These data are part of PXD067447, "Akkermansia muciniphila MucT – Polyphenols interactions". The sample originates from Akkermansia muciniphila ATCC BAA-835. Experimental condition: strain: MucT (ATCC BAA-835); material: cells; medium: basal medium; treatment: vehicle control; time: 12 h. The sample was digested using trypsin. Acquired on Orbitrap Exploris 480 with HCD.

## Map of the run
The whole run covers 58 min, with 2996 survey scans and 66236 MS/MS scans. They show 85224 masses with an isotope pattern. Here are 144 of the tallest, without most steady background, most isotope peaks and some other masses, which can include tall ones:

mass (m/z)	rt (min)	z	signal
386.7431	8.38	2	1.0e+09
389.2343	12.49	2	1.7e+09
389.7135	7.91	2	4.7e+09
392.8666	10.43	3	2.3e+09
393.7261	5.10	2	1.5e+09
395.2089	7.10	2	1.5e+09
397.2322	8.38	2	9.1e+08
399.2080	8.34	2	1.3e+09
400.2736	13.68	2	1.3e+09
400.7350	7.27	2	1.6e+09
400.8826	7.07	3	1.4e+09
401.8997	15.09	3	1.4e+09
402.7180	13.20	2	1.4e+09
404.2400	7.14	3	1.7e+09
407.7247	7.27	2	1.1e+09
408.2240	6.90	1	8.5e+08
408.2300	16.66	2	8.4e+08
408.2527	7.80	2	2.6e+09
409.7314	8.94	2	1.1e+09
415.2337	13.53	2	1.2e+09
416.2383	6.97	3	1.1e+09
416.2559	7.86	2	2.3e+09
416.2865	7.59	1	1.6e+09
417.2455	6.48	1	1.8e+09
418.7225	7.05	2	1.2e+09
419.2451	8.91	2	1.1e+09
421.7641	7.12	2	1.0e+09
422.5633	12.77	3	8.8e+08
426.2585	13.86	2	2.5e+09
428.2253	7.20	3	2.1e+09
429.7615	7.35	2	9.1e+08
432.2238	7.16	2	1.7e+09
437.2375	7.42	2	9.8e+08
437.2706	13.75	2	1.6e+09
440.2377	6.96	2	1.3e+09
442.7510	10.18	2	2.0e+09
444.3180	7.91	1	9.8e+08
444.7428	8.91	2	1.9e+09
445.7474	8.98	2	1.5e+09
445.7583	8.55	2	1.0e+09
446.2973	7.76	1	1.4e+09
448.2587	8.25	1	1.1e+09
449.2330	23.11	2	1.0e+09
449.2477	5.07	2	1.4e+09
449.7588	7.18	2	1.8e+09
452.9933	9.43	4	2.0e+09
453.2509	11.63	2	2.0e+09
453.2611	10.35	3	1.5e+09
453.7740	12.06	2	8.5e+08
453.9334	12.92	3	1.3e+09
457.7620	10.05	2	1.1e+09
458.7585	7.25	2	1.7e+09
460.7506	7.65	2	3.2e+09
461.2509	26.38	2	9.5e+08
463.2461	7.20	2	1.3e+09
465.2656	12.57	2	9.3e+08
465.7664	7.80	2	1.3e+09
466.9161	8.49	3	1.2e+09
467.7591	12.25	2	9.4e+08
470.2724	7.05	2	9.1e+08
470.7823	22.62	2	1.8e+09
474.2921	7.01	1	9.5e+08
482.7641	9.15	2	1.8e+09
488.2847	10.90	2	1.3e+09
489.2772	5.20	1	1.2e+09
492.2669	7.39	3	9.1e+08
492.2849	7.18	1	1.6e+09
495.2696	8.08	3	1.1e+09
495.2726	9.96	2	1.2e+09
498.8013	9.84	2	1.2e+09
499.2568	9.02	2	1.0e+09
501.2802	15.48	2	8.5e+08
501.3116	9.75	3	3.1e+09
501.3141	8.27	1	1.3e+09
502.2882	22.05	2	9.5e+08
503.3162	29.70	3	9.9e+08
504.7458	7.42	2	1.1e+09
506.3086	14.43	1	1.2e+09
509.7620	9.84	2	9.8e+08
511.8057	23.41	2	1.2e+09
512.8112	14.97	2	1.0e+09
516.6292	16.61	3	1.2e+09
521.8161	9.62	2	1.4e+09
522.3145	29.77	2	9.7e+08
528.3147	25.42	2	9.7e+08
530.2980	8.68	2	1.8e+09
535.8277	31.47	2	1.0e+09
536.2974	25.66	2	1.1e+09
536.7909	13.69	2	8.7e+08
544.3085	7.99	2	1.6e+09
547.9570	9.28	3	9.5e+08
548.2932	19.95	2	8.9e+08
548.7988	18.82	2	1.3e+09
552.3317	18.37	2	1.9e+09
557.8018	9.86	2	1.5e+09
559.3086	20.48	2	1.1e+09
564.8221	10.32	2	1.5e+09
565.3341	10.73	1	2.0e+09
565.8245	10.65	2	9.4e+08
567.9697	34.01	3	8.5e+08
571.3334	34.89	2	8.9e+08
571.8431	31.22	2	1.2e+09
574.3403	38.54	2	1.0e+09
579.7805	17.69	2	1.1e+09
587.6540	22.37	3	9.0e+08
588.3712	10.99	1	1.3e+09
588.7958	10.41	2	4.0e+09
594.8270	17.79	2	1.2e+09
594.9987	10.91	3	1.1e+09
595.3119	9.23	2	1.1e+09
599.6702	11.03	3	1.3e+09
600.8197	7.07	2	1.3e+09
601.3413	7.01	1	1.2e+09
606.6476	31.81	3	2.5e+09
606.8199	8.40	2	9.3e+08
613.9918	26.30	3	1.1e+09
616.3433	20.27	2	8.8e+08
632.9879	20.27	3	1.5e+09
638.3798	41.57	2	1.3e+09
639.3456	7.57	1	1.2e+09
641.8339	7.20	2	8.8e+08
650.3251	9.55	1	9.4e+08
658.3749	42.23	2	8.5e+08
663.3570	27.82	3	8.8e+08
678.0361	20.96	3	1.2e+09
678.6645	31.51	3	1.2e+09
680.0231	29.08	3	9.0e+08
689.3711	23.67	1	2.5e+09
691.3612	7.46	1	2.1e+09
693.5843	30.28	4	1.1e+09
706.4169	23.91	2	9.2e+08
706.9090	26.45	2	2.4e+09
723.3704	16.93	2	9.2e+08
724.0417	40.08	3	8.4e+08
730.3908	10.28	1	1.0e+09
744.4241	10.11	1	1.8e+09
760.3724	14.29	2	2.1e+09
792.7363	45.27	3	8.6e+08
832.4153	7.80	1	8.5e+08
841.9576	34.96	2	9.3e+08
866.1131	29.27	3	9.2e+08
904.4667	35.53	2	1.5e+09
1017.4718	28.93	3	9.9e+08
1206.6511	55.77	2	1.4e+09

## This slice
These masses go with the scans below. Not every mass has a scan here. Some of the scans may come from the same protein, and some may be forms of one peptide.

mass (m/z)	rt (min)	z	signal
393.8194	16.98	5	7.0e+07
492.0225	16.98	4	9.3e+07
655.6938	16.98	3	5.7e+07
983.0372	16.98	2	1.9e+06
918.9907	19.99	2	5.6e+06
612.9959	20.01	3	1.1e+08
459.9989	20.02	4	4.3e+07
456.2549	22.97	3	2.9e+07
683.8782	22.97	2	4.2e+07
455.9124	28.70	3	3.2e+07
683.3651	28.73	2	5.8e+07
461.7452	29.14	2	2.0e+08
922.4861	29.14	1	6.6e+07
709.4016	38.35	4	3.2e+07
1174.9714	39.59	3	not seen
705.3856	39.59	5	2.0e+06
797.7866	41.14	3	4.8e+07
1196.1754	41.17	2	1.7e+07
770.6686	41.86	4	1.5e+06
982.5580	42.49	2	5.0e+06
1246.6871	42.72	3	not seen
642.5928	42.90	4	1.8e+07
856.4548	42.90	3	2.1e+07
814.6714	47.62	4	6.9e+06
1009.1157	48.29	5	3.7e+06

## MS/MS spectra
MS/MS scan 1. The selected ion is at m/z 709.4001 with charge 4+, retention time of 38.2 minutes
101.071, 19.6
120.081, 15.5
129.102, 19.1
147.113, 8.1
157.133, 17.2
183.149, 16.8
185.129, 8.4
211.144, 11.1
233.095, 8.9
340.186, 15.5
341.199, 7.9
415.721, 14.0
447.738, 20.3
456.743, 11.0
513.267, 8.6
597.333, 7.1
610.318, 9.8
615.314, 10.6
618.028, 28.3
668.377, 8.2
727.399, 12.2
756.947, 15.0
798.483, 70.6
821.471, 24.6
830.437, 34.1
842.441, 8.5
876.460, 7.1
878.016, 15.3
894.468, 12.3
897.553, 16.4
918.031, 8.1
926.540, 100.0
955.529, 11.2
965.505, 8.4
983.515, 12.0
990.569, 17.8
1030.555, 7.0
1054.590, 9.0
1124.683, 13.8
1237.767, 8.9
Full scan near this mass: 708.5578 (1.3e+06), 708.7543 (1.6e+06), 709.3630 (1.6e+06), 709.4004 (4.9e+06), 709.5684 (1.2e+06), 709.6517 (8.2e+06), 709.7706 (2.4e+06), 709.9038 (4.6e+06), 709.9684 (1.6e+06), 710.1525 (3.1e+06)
ID: ESVKSPVQGAPLEFQLNLVPVRDALK (0.90)
Fragment assignments: imm(Q) 101.071 | imm(F) 120.081 | y1-H2O 129.102 | y1 147.113 | internal AL-CO 157.133 | internal PL-CO 183.149 | internal AL 185.129 | internal PL 211.144 | internal PLE 340.186 | b9-H2O++ 447.738 | b9++ 456.743 | b5-H2O 513.267 | b12++ 597.333 | b6-H2O 610.318 | internal PLEFQ 615.314 | y16+++ 618.028 | b7 727.399 | y13++ 756.947 | y7 798.483 | y14++ 821.471 | y15++ 878.016 | b9-H2O 894.468 | y8 897.553 | y16-NH3++ 918.031 | y16++ 926.540 | b10-H2O 965.505 | b10 983.515 | y18++ 990.569 | y19++ 1054.590 | y10 1124.683 | y11 1237.767

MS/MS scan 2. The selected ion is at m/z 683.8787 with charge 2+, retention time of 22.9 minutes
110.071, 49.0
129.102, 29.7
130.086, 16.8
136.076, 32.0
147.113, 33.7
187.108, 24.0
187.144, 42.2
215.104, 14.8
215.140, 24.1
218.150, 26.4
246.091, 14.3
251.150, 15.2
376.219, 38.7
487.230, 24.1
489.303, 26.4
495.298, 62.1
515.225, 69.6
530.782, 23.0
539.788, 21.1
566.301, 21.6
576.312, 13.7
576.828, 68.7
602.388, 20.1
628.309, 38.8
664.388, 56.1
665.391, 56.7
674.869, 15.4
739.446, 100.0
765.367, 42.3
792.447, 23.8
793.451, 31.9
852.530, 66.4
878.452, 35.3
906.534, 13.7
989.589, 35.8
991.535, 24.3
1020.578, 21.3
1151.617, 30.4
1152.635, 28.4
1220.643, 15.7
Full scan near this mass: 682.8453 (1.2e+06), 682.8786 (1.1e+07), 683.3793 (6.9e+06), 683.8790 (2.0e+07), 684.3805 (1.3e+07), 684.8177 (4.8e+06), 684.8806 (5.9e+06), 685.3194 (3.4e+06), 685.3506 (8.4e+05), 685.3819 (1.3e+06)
ID: DVYHIHIISAAK (0.99)
Fragment assignments: imm(H) 110.071 | y1-H2O 129.102 | y1-NH3 130.086 | imm(Y) 136.076 | y1 147.113 | a2 187.108 | b2 215.104 | y2 218.150 | internal HI 251.150 | y4 376.219 | a4 487.230 | y5 489.303 | y9++ 495.298 | b4 515.225 | b9-H2O++ 530.782 | b9++ 539.788 | b10-H2O++ 566.301 | y10++ 576.828 | y6 602.388 | b5 628.309 | precursor-H2O++ 674.869 | y7 739.446 | b6 765.367 | y8 852.530 | b7 878.452 | y9 989.589 | b8 991.535 | b11 1220.643

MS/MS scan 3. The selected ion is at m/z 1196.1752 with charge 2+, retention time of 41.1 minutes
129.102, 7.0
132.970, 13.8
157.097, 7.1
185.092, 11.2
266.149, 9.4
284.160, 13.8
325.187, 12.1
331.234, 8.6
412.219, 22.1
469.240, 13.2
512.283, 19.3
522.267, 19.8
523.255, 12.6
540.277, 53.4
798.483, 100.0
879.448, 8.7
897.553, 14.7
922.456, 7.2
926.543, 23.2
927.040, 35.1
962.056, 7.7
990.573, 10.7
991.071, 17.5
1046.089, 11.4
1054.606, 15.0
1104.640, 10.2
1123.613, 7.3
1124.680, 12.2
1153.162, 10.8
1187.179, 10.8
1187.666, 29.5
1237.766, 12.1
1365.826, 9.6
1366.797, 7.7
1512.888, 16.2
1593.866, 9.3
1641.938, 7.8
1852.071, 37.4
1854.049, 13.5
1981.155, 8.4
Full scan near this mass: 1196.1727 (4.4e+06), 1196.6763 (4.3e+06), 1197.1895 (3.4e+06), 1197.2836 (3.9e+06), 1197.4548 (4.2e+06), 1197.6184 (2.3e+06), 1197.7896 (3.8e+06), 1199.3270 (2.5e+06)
Relative to scan 1, the neutral mass is about 443.24 Da lighter. Shared peaks include that scan's y7, y8, y10, y11, y16++, y18++ and y19++. Moved by the same mass: that scan's b7 to 284.160 (b3 here), b10 to 540.277 (b6 here).
ID: SPVQGAPLEFQLNLVPVRDALK (0.99)
Fragment assignments: y1-H2O 129.102 | a2 157.097 | b2 185.092 | b3-H2O 266.149 | b3 284.160 | internal PVQ 325.187 | y3 331.234 | b4 412.219 | b5 469.240 | a6 512.283 | b6-H2O 522.267 | b6-NH3 523.255 | b6 540.277 | y7 798.483 | b9 879.448 | y8 897.553 | y16++ 926.543 | y16++ 13C 927.040 | y17++ 962.056 | y18++ 990.573 | y18++ 13C 991.071 | y19-NH3++ 1046.089 | y19++ 1054.606 | y10 1124.680 | precursor-H2O++ 1187.179 | precursor-NH3++ 1187.666 | y11 1237.766 | y12 1365.826 | y13 1512.888 | b15 1593.866 | y14 1641.938 | y16 1852.071

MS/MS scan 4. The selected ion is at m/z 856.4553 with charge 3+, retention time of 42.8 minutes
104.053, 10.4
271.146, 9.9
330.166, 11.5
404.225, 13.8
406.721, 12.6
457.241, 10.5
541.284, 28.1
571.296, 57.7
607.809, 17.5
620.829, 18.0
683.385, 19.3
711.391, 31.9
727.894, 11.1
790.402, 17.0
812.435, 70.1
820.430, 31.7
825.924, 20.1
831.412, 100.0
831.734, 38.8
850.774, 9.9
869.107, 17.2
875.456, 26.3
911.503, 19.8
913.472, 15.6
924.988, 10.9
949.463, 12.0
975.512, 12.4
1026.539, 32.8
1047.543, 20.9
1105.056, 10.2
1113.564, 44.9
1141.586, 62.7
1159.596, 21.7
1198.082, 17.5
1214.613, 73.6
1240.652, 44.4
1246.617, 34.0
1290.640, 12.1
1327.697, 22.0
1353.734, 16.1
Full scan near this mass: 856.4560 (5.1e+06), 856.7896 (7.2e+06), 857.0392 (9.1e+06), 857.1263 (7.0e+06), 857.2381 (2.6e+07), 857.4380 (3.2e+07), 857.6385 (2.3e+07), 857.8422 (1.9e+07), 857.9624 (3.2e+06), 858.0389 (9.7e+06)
ID: ELRNAVETLDVITSDVTGIHATGR (0.99)
Fragment assignments: y5++ 271.146 | internal VET 330.166 | y4 404.225 | b7++ 406.721 | b8++ 457.241 | y5 541.284 | b10++ 571.296 | y12++ 607.809 | b11++ 620.829 | b6 683.385 | y7 711.391 | b13++ 727.894 | precursor-NH3+++ 850.774 | y9 911.503 | b8 913.472 | y11 1113.564 | b10 1141.586 | b22-H2O++ 1159.596 | y12 1214.613 | b11 1240.652 | y13 1327.697 | b12 1353.734

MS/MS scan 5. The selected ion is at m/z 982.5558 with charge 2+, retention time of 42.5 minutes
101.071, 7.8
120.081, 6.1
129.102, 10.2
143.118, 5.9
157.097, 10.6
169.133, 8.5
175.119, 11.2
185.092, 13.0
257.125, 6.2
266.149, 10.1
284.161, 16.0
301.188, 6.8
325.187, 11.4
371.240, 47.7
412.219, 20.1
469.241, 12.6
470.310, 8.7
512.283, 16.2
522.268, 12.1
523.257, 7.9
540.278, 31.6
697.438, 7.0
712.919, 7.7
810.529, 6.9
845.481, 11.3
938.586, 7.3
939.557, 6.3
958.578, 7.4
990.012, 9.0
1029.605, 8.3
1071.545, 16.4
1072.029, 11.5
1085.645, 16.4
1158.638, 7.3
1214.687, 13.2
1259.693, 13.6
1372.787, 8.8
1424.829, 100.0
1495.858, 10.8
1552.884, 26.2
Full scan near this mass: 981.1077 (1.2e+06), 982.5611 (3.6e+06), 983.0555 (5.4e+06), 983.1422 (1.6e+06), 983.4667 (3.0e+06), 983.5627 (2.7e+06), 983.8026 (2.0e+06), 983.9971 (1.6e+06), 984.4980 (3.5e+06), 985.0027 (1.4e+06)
Relative to scan 3, this peptide measures about 427.24 Da lighter. Recurring here: scan 3's b2, b3, b4, b5 and b6. Moved by the same mass: that scan's y7 to 371.240 (y3 here), y8 to 470.310 (y4 here), y10 to 697.438 (y6 here), y12 to 938.586 (y8 here), y13 to 1085.645 (y9 here).
ID: SPVQGAPLEFQLNLVPVR (0.99)
Fragment assignments: imm(Q) 101.071 | imm(F) 120.081 | a2 157.097 | y1 175.119 | b2 185.092 | internal QGA 257.125 | b3-H2O 266.149 | b3 284.161 | internal PVQ 325.187 | y3 371.240 | b4 412.219 | b5 469.241 | y4 470.310 | a6 512.283 | b6-H2O 522.268 | b6 540.278 | y6 697.438 | y12++ 712.919 | y8 938.586 | y9 1085.645 | y10 1214.687 | y12 1424.829 | y13 1495.858 | y14 1552.884
Likely interfering peptide: GLDENNYYENDTFLTEALTQEALKR/3 at m/z 983.14, with y7 845.481 | y9 1029.605 | y11 1259.693 | y12 1372.787

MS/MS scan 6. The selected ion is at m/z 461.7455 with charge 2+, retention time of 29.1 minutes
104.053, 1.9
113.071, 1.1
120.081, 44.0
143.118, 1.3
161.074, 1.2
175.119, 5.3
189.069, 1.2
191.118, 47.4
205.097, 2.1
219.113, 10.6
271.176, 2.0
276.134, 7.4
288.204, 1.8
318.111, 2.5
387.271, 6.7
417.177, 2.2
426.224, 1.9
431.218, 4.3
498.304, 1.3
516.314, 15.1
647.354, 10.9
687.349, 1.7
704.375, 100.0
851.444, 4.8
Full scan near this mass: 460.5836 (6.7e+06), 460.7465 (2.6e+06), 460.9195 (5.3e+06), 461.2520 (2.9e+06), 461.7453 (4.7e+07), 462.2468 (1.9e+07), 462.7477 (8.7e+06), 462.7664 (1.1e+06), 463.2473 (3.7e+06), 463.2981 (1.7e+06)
ID: AFGMEVLR (0.99)
Fragment assignments: imm(M) 104.053 | imm(F) 120.081 | internal GM-CO 161.074 | y1 175.119 | internal GM 189.069 | a2 191.118 | internal FG 205.097 | b2 219.113 | y2-NH3 271.176 | b3 276.134 | y2 288.204 | internal GME 318.111 | y3 387.271 | internal GMEV 417.177 | y7++ 426.224 | y4-H2O 498.304 | y4 516.314 | y5 647.354 | y6-NH3 687.349 | y6 704.375 | y7 851.444

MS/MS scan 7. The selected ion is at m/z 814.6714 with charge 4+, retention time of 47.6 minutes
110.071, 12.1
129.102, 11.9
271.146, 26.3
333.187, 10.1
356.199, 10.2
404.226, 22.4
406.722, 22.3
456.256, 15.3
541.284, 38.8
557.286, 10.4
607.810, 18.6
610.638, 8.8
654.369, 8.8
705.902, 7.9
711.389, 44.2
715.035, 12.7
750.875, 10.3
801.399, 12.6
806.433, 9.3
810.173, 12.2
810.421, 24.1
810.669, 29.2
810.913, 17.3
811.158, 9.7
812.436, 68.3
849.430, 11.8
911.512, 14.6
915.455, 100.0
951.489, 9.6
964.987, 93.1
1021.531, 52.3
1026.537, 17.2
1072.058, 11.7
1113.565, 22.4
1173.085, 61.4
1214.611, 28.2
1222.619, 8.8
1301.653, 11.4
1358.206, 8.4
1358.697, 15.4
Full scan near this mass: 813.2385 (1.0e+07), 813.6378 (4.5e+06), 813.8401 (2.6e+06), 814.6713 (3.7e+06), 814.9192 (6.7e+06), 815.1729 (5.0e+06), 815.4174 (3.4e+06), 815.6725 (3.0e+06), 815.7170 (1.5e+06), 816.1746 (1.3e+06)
Against scan 4, the neutral mass is about 688.31 Da heavier. The peaks in common include scan 4's y4, y5, y5++, y7, y9, y11, y12 and y12++. Shifted by that mass, divided by the ion's charge: that scan's b7++ to 750.875 (b14++ here), b8++ to 801.399 (b15++ here), b10++ to 915.455 (b17++ here), b11++ to 964.987 (b18++ here), b13++ to 1072.058 (b20++ here).
ID: SAAESSRELRNAVETLDVITSDVTGIHATGR (0.90)
Fragment assignments: imm(H) 110.071 | y5++ 271.146 | y3 333.187 | y7++ 356.199 | y4 404.226 | y8++ 406.722 | y9++ 456.256 | y5 541.284 | y11++ 557.286 | y12++ 607.810 | b17+++ 610.638 | y6 654.369 | y7 711.389 | b20+++ 715.035 | b14++ 750.875 | b15++ 801.399 | precursor-H2O++++ 810.173 | precursor-NH3++++ 810.421 | precursor-NH3++++ 13C 810.669 | precursor-NH3++++ 13C2 810.913 | precursor-NH3++++ 13C3 811.158 | y8 812.436 | b16-NH3++ 849.430 | y9 911.512 | b17++ 915.455 | b27+++ 951.489 | b18++ 964.987 | b19++ 1021.531 | y10 1026.537 | b20++ 1072.058 | y11 1113.565 | b22++ 1173.085 | y12 1214.611 | b23++ 1222.619 | b25++ 1301.653 | b26++ 1358.206 | b26++ 13C 1358.697

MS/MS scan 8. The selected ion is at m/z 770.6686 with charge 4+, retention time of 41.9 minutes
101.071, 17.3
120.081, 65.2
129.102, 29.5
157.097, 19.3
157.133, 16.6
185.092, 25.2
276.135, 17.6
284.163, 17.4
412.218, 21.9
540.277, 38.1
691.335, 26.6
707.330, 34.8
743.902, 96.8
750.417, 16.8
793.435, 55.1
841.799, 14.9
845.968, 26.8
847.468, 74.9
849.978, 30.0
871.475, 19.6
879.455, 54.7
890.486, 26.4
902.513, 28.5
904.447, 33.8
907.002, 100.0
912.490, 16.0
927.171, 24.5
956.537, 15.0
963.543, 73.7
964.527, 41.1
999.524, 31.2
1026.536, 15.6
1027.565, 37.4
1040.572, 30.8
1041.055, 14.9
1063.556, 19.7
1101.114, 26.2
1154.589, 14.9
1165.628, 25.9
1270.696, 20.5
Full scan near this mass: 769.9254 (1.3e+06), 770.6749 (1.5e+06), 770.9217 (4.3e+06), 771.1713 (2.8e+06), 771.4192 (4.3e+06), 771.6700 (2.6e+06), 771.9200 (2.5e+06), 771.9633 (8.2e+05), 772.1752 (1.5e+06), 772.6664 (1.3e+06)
Compared with scan 3, this peptide measures about 688.31 Da heavier. The peaks in common include that scan's b2, b3, b4, b6 and b9. Shifted by that mass, divided by the ion's charge: scan 3's y16++ to 1270.696 (y23++ here).
ID: SPVQGAPLEFQLNLVPVRDALKSAAESSR (0.90)
Fragment assignments: imm(Q) 101.071 | imm(F) 120.081 | a2 157.097 | b2 185.092 | internal FQ 276.135 | b3 284.163 | b4 412.218 | b6 540.277 | y7 707.330 | y14++ 743.902 | b8 750.417 | y15++ 793.435 | y23+++ 847.468 | y16++ 849.978 | b9 879.455 | y17++ 907.002 | y18++ 963.543 | b18-H2O++ 964.527 | b10 1026.536 | y19++ 1027.565 | y20++ 1101.114 | b11 1154.589 | y21++ 1165.628 | y23++ 1270.696

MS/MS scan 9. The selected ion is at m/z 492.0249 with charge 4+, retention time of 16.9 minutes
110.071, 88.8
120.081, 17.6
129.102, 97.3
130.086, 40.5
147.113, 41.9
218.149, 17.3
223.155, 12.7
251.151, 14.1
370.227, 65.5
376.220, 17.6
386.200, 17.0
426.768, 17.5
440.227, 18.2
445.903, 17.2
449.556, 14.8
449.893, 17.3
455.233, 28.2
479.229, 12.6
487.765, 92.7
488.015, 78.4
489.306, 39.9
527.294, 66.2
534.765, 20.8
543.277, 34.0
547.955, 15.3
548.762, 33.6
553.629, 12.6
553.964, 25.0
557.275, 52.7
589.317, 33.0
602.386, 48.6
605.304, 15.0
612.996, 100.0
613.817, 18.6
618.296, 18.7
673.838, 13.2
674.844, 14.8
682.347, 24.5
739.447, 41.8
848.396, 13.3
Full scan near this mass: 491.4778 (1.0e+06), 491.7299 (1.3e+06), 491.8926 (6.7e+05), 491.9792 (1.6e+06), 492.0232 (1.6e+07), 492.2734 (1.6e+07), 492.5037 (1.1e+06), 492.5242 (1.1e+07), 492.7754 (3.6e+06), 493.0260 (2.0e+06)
Against scan 2, this peptide measures about 598.33 Da heavier. Recurring here: that scan's y1, y2, y4, y5, y6 and y7.
ID: KAADGRDVYHIHIISAAK (0.99)
Fragment assignments: imm(H) 110.071 | y1-H2O 129.102 | y1-NH3 130.086 | y1 147.113 | y2 218.149 | internal HI-CO 223.155 | internal HI 251.151 | y7++ 370.227 | y4 376.220 | b4 386.200 | y8++ 426.768 | b12+++ 455.233 | precursor-NH3++++ 487.765 | precursor-NH3++++ 13C 488.015 | y5 489.306 | y14+++ 527.294 | b10-NH3++ 548.762 | b10++ 557.275 | y16+++ 589.317 | y6 602.386 | b11-NH3++ 605.304 | y17+++ 612.996 | b11++ 613.817 | b12-NH3++ 673.838 | b12++ 682.347 | y7 739.447

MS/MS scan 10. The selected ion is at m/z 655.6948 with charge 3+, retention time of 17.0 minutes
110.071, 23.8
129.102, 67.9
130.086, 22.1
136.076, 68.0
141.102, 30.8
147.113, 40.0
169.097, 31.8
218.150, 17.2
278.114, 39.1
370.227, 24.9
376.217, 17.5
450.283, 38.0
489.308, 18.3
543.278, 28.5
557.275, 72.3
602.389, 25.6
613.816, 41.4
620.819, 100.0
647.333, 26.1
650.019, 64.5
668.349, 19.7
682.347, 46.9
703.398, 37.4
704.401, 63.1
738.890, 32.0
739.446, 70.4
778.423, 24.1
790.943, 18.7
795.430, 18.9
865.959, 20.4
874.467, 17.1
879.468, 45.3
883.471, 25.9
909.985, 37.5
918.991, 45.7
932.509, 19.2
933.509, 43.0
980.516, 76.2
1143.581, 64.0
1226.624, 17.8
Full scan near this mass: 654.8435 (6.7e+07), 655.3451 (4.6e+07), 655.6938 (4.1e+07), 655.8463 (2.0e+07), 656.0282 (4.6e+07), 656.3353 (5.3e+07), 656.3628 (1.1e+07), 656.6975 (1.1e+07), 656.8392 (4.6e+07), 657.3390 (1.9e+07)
Same neutral mass as scan 9, in a different charge state and at about the same time. The peaks in common include scan 9's b12++, y1, y2, y4, y5, y6, y7 and y7++.
ID: KAADGRDVYHIHIISAAK (0.99)
Fragment assignments: imm(H) 110.071 | y1-H2O 129.102 | y1-NH3 130.086 | imm(Y) 136.076 | y1 147.113 | y2 218.150 | y7++ 370.227 | y4 376.217 | y5 489.308 | b10++ 557.275 | y6 602.389 | b11++ 613.816 | precursor-NH3+++ 650.019 | b12++ 682.347 | b13++ 738.890 | y7 739.446 | b14++ 795.430 | b16-NH3++ 865.959 | b16++ 874.467 | y16++ 883.471 | b17++ 909.985 | y17++ 918.991 | b11 1226.624
Likely interfering peptide: APYTTNVDFRK/2 at m/z 656.34, with b2 169.097 | y3 450.283 | y6 778.423 | y7 879.468 | y8 980.516 | y9 1143.581

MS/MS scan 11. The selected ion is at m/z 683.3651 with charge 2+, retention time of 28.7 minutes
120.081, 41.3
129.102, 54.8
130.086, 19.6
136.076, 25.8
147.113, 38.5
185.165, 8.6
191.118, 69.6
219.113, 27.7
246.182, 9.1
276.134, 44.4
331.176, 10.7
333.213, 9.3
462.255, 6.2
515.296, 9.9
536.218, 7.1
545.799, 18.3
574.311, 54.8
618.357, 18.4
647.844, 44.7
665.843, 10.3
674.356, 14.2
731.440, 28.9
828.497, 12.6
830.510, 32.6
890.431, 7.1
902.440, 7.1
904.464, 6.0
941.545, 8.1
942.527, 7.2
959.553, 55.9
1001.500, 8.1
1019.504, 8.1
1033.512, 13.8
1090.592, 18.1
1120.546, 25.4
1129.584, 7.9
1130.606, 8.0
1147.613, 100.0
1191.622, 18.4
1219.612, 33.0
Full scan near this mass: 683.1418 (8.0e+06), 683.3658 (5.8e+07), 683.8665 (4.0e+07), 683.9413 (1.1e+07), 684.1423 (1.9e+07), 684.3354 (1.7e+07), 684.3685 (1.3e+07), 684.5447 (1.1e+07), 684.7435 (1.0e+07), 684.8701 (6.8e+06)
Compared with scan 6, this peptide measures about 443.24 Da heavier. The peaks in common include that scan's b2 and b3. Moved by the same mass: scan 6's y1 to 618.357 (y5 here), y2 to 731.440 (y6 here), y3 to 830.510 (y7 here), y4 to 959.553 (y8 here), y5 to 1090.592 (y9 here).
ID: AFGMEVLRESVK (0.99)
Fragment assignments: imm(F) 120.081 | y1-H2O 129.102 | y1-NH3 130.086 | y1 147.113 | a2 191.118 | b2 219.113 | y2 246.182 | b3 276.134 | y3 333.213 | y4 462.255 | b5 536.218 | y9++ 545.799 | y10++ 574.311 | y5 618.357 | y11++ 647.844 | precursor-H2O++ 674.356 | y6 731.440 | y7 830.510 | b8 904.464 | y8-H2O 941.545 | y8-NH3 942.527 | y8 959.553 | b9 1033.512 | y9 1090.592 | b10 1120.546 | y10 1147.613 | a11 1191.622 | b11 1219.612

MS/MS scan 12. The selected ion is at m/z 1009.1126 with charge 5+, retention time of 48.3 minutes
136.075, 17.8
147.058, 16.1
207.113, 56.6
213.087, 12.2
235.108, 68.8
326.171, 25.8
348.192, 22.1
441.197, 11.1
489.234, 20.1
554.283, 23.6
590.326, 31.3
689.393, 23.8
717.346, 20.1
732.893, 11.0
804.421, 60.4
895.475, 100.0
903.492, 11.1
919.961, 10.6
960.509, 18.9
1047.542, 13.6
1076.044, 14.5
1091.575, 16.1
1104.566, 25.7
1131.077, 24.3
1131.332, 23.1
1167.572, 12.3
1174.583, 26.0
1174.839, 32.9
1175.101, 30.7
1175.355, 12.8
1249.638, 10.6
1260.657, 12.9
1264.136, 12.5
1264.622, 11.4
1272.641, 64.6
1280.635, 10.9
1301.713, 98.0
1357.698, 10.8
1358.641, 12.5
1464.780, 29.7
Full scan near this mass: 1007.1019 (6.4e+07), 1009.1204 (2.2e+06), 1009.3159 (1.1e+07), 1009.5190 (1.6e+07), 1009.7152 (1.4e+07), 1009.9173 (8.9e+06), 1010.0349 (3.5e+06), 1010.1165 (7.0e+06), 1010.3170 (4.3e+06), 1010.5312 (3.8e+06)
ID: unassigned
Part of the spectrum fits: DIPDIYPIGSEIMVQVTK/2 at m/z 1009.53, with b3 326.171 | b4 441.197 | b5 554.283 | b6 717.346 | y10 1091.575 | y12 1301.713 | y13 1464.780

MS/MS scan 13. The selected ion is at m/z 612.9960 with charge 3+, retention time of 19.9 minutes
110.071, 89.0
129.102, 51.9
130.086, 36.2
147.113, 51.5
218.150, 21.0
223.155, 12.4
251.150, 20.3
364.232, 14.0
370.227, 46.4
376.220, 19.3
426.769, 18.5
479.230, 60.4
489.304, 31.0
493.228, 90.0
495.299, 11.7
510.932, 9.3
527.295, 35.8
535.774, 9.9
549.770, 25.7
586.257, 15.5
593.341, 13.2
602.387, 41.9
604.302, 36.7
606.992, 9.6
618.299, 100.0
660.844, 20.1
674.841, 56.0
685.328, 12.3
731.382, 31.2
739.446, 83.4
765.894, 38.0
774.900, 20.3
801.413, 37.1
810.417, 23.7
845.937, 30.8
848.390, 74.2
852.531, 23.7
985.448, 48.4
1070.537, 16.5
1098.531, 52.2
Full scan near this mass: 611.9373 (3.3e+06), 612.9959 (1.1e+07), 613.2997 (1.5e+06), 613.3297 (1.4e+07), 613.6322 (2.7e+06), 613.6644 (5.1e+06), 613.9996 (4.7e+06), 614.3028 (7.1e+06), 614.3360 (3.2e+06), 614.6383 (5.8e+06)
Against scan 10, this peptide measures about 128.10 Da lighter. The peaks in common include scan 10's y1, y2, y4, y5, y6, y7 and y7++. Moved by the same mass, divided by the ion's charge: scan 10's b10++ to 493.228 (b9++ here), b11 to 1098.531 (b10 here), b11++ to 549.770 (b10++ here), b12++ to 618.299 (b11++ here), b13++ to 674.841 (b12++ here).
ID: AADGRDVYHIHIISAAK (0.99)
Fragment assignments: imm(H) 110.071 | y1-H2O 129.102 | y1-NH3 130.086 | y1 147.113 | y2 218.150 | internal HI-CO 223.155 | internal HI 251.150 | internal IHI 364.232 | y7++ 370.227 | y4 376.220 | y8++ 426.769 | y5 489.304 | b9++ 493.228 | y9++ 495.299 | y14+++ 527.295 | b10++ 549.770 | b6 586.257 | y6 602.387 | precursor-H2O+++ 606.992 | b11++ 618.299 | b12++ 674.841 | b7 685.328 | b13++ 731.382 | y7 739.446 | b14-H2O++ 765.894 | b14++ 774.900 | b15-H2O++ 801.413 | b15++ 810.417 | b16++ 845.937 | b8 848.390 | y8 852.531 | b9 985.448 | a10 1070.537 | b10 1098.531

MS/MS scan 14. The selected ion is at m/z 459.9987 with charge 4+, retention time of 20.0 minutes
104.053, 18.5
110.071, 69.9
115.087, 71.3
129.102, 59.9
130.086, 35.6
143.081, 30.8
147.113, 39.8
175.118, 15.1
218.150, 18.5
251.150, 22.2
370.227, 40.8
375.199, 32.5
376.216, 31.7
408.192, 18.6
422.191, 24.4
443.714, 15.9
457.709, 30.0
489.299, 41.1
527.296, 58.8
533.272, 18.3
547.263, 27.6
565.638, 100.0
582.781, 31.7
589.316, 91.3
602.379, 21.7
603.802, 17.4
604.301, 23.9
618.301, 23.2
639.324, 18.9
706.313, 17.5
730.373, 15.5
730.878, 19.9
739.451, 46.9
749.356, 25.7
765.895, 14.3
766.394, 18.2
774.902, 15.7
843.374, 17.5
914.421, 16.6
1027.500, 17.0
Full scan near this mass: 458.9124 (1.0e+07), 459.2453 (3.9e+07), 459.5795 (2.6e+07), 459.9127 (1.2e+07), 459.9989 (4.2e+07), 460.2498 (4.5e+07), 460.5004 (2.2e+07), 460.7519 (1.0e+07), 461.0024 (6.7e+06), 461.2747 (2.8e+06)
Same neutral mass as scan 13, in a different charge state and at about the same time. The peaks in common include scan 13's y1, y2, y4, y5, y6, y7, y7++ and y14+++.
ID: AADGRDVYHIHIISAAK (0.99)
Fragment assignments: imm(H) 110.071 | a2 115.087 | y1-H2O 129.102 | y1-NH3 130.086 | b2 143.081 | y1 147.113 | y2 218.150 | internal HI 251.150 | y7++ 370.227 | y4 376.216 | y5 489.299 | y14+++ 527.296 | y15+++ 565.638 | y16+++ 589.316 | y6 602.379 | b11++ 618.301 | y7 739.451 | b14-H2O++ 765.895 | b14-NH3++ 766.394 | b14++ 774.902

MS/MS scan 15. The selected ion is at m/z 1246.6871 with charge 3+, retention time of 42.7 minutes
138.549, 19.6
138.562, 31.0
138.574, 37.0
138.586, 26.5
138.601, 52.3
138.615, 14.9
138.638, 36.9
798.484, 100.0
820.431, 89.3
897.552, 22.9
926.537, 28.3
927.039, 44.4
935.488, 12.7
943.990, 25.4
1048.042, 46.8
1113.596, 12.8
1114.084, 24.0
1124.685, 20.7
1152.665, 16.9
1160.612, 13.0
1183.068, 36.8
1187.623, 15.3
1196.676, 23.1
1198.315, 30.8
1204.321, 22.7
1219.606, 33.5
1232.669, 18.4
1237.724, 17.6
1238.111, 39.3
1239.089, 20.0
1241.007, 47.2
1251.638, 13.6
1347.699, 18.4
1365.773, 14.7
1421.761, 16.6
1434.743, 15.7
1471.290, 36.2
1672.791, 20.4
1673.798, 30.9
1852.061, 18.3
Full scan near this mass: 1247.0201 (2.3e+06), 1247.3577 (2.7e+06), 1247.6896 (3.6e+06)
Compared with scan 1, this peptide measures about 903.47 Da heavier. Shared peaks include that scan's y7, y8, y10 and y16++.
ID: AFGMEVLRESVKSPVQGAPLEFQLNLVPVRDALK (0.60)
Fragment assignments: y7 798.484 | y8 897.552 | y16++ 926.537 | y16++ 13C 927.039 | b18-NH3++ 935.488 | b18++ 943.990 | b21++ 1113.596 | y10 1124.685 | y21++ 1152.665 | b11 1219.606 | precursor-NH3+++ 1241.007 | b12 1347.699 | b13 1434.743 | y16 1852.061

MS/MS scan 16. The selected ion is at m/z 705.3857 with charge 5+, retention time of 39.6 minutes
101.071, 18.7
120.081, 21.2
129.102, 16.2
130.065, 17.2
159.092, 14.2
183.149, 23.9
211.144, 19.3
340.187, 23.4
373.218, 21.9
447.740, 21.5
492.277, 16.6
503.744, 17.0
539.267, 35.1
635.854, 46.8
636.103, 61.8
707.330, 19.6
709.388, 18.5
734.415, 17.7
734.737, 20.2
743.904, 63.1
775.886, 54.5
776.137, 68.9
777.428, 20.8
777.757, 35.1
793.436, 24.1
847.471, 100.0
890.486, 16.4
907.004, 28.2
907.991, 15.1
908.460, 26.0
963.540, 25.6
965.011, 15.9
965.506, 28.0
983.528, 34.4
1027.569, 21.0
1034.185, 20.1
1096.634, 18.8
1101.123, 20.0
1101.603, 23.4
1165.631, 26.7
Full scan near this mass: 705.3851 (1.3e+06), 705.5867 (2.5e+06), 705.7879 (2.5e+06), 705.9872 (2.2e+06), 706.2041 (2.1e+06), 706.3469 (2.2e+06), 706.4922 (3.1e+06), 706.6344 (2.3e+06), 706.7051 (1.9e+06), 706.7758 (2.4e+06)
Against scan 8, the neutral mass is about 443.25 Da heavier. Recurring here: that scan's y14++, y15++, y17++, y18++, y19++, y20++, y21++ and y23+++. Moved by the same mass: scan 8's b6 to 983.528 (b10 here).
ID: ESVKSPVQGAPLEFQLNLVPVRDALKSAAESSR (0.90)
Fragment assignments: imm(Q) 101.071 | imm(F) 120.081 | internal PL-CO 183.149 | internal PL 211.144 | internal PLE 340.187 | b9-H2O++ 447.740 | y7 707.330 | b7-H2O 709.388 | y20+++ 734.415 | y14++ 743.904 | y21+++ 777.428 | y21+++ 13C 777.757 | y15++ 793.436 | y23+++ 847.471 | y17++ 907.004 | y18++ 963.540 | b10-H2O 965.506 | b10 983.528 | y19++ 1027.569 | y20++ 1101.123 | y21++ 1165.631

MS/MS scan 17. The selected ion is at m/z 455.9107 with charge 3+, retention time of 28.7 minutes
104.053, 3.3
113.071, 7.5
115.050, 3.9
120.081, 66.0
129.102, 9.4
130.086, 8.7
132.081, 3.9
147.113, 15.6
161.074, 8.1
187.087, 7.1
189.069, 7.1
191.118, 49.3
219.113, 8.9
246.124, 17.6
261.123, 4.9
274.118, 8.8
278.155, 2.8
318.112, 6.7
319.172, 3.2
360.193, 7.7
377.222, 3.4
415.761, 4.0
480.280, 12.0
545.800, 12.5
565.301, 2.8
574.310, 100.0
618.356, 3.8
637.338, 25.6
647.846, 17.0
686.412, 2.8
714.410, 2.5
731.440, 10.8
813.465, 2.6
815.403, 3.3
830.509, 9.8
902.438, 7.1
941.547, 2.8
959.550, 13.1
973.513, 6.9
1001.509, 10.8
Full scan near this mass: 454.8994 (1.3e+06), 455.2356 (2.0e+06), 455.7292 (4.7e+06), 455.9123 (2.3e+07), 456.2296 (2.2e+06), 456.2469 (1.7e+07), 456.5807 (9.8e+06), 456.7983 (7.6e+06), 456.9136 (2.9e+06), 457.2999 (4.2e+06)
The same neutral mass as scan 11, at another charge and at about the same time. The peaks in common include that scan's y1, y5, y6, y7, y8, y9++, y10++ and y11++.
ID: AFGMEVLRESVK (0.99)
Fragment assignments: imm(M) 104.053 | imm(F) 120.081 | y1-H2O 129.102 | y1-NH3 130.086 | y1 147.113 | internal GM-CO 161.074 | internal GM 189.069 | a2 191.118 | b2 219.113 | internal GME 318.112 | y7++ 415.761 | y8++ 480.280 | y9++ 545.800 | y10-H2O++ 565.301 | y10++ 574.310 | y5 618.356 | y11++ 647.846 | y6-NH3 714.410 | y6 731.440 | y7 830.509 | y8-H2O 941.547 | y8 959.550

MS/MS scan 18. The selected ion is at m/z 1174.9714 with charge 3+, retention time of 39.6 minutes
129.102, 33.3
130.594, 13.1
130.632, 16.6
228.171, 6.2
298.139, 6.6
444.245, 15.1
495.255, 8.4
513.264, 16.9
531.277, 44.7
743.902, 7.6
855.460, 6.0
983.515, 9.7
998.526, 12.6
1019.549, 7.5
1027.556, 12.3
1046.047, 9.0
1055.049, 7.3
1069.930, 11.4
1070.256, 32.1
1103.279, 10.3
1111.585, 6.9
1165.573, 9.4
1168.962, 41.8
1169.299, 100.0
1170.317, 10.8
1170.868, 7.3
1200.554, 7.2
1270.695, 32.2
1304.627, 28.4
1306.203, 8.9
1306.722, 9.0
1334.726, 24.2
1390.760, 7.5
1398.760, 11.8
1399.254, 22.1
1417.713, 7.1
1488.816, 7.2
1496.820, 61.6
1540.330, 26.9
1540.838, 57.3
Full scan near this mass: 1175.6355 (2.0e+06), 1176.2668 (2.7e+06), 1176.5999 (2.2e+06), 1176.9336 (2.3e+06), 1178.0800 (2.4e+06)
Compared with scan 8, the neutral mass is about 443.25 Da heavier. The peaks in common include scan 8's y14++ and y23++. Shifted by that mass: scan 8's b4 to 855.460 (b8 here), b6 to 983.515 (b10 here).
ID: ESVKSPVQGAPLEFQLNLVPVRDALKSAAESSR (0.90)
Fragment assignments: internal VK 228.171 | b3-H2O 298.139 | b4 444.245 | b5-H2O 513.264 | b5 531.277 | y14++ 743.902 | b8 855.460 | b10 983.515 | y10 1019.549 | precursor-H2O+++ 1168.962 | precursor-NH3+++ 1169.299 | y23++ 1270.695 | y24++ 1306.203 | y25++ 1334.726 | y26++ 1398.760 | y26++ 13C 1399.254 | y28++ 1496.820 | y29++ 1540.330 | y29++ 13C 1540.838

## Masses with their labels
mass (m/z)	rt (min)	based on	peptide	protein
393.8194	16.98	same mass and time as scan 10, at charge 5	KAADGRDVYHIHIISAAK	Uncharacterized protein (B2UNY1)
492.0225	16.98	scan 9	KAADGRDVYHIHIISAAK	Uncharacterized protein (B2UNY1)
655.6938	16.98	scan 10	KAADGRDVYHIHIISAAK	Uncharacterized protein (B2UNY1)
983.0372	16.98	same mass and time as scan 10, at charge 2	KAADGRDVYHIHIISAAK	Uncharacterized protein (B2UNY1)
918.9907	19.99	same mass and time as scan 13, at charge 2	AADGRDVYHIHIISAAK	Uncharacterized protein (B2UNY1)
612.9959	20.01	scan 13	AADGRDVYHIHIISAAK	Uncharacterized protein (B2UNY1)
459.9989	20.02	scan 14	AADGRDVYHIHIISAAK	Uncharacterized protein (B2UNY1)
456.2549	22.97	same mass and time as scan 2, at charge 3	DVYHIHIISAAK	Uncharacterized protein (B2UNY1)
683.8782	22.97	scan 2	DVYHIHIISAAK	Uncharacterized protein (B2UNY1)
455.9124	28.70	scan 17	AFGMEVLRESVK	Uncharacterized protein (B2UNY1)
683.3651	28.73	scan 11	AFGMEVLRESVK	Uncharacterized protein (B2UNY1)
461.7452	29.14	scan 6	AFGMEVLR	Uncharacterized protein (B2UNY1)
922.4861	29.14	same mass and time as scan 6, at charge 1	AFGMEVLR	Uncharacterized protein (B2UNY1)
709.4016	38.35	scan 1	ESVKSPVQGAPLEFQLNLVPVRDALK	Uncharacterized protein (B2UNY1)
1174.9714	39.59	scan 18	ESVKSPVQGAPLEFQLNLVPVRDALKSAAESSR	Uncharacterized protein (B2UNY1)
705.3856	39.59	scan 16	ESVKSPVQGAPLEFQLNLVPVRDALKSAAESSR	Uncharacterized protein (B2UNY1)
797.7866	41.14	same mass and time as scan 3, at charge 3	SPVQGAPLEFQLNLVPVRDALK	Uncharacterized protein (B2UNY1)
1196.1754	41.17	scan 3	SPVQGAPLEFQLNLVPVRDALK	Uncharacterized protein (B2UNY1)
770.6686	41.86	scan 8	SPVQGAPLEFQLNLVPVRDALKSAAESSR	Uncharacterized protein (B2UNY1)
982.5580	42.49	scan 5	SPVQGAPLEFQLNLVPVR	Uncharacterized protein (B2UNY1)
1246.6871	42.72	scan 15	AFGMEVLRESVKSPVQGAPLEFQLNLVPVRDALK (uncertain)	Uncharacterized protein (B2UNY1), if the peptide is right
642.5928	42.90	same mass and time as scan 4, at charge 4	ELRNAVETLDVITSDVTGIHATGR	Uncharacterized protein (B2UNY1)
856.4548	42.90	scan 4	ELRNAVETLDVITSDVTGIHATGR	Uncharacterized protein (B2UNY1)
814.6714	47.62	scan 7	SAAESSRELRNAVETLDVITSDVTGIHATGR	Uncharacterized protein (B2UNY1)
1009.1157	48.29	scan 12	unknown	-

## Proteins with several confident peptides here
- Scans 1, 2, 3, 4, 5, 6, 7, 8, 9, 10, 11, 13, 14, 16, 17 and 18: 12 peptides of Uncharacterized protein (Amuc_0513, B2UNY1). These scans cover residues 651-733 of its 733 residues. Scan 15 may belong here too.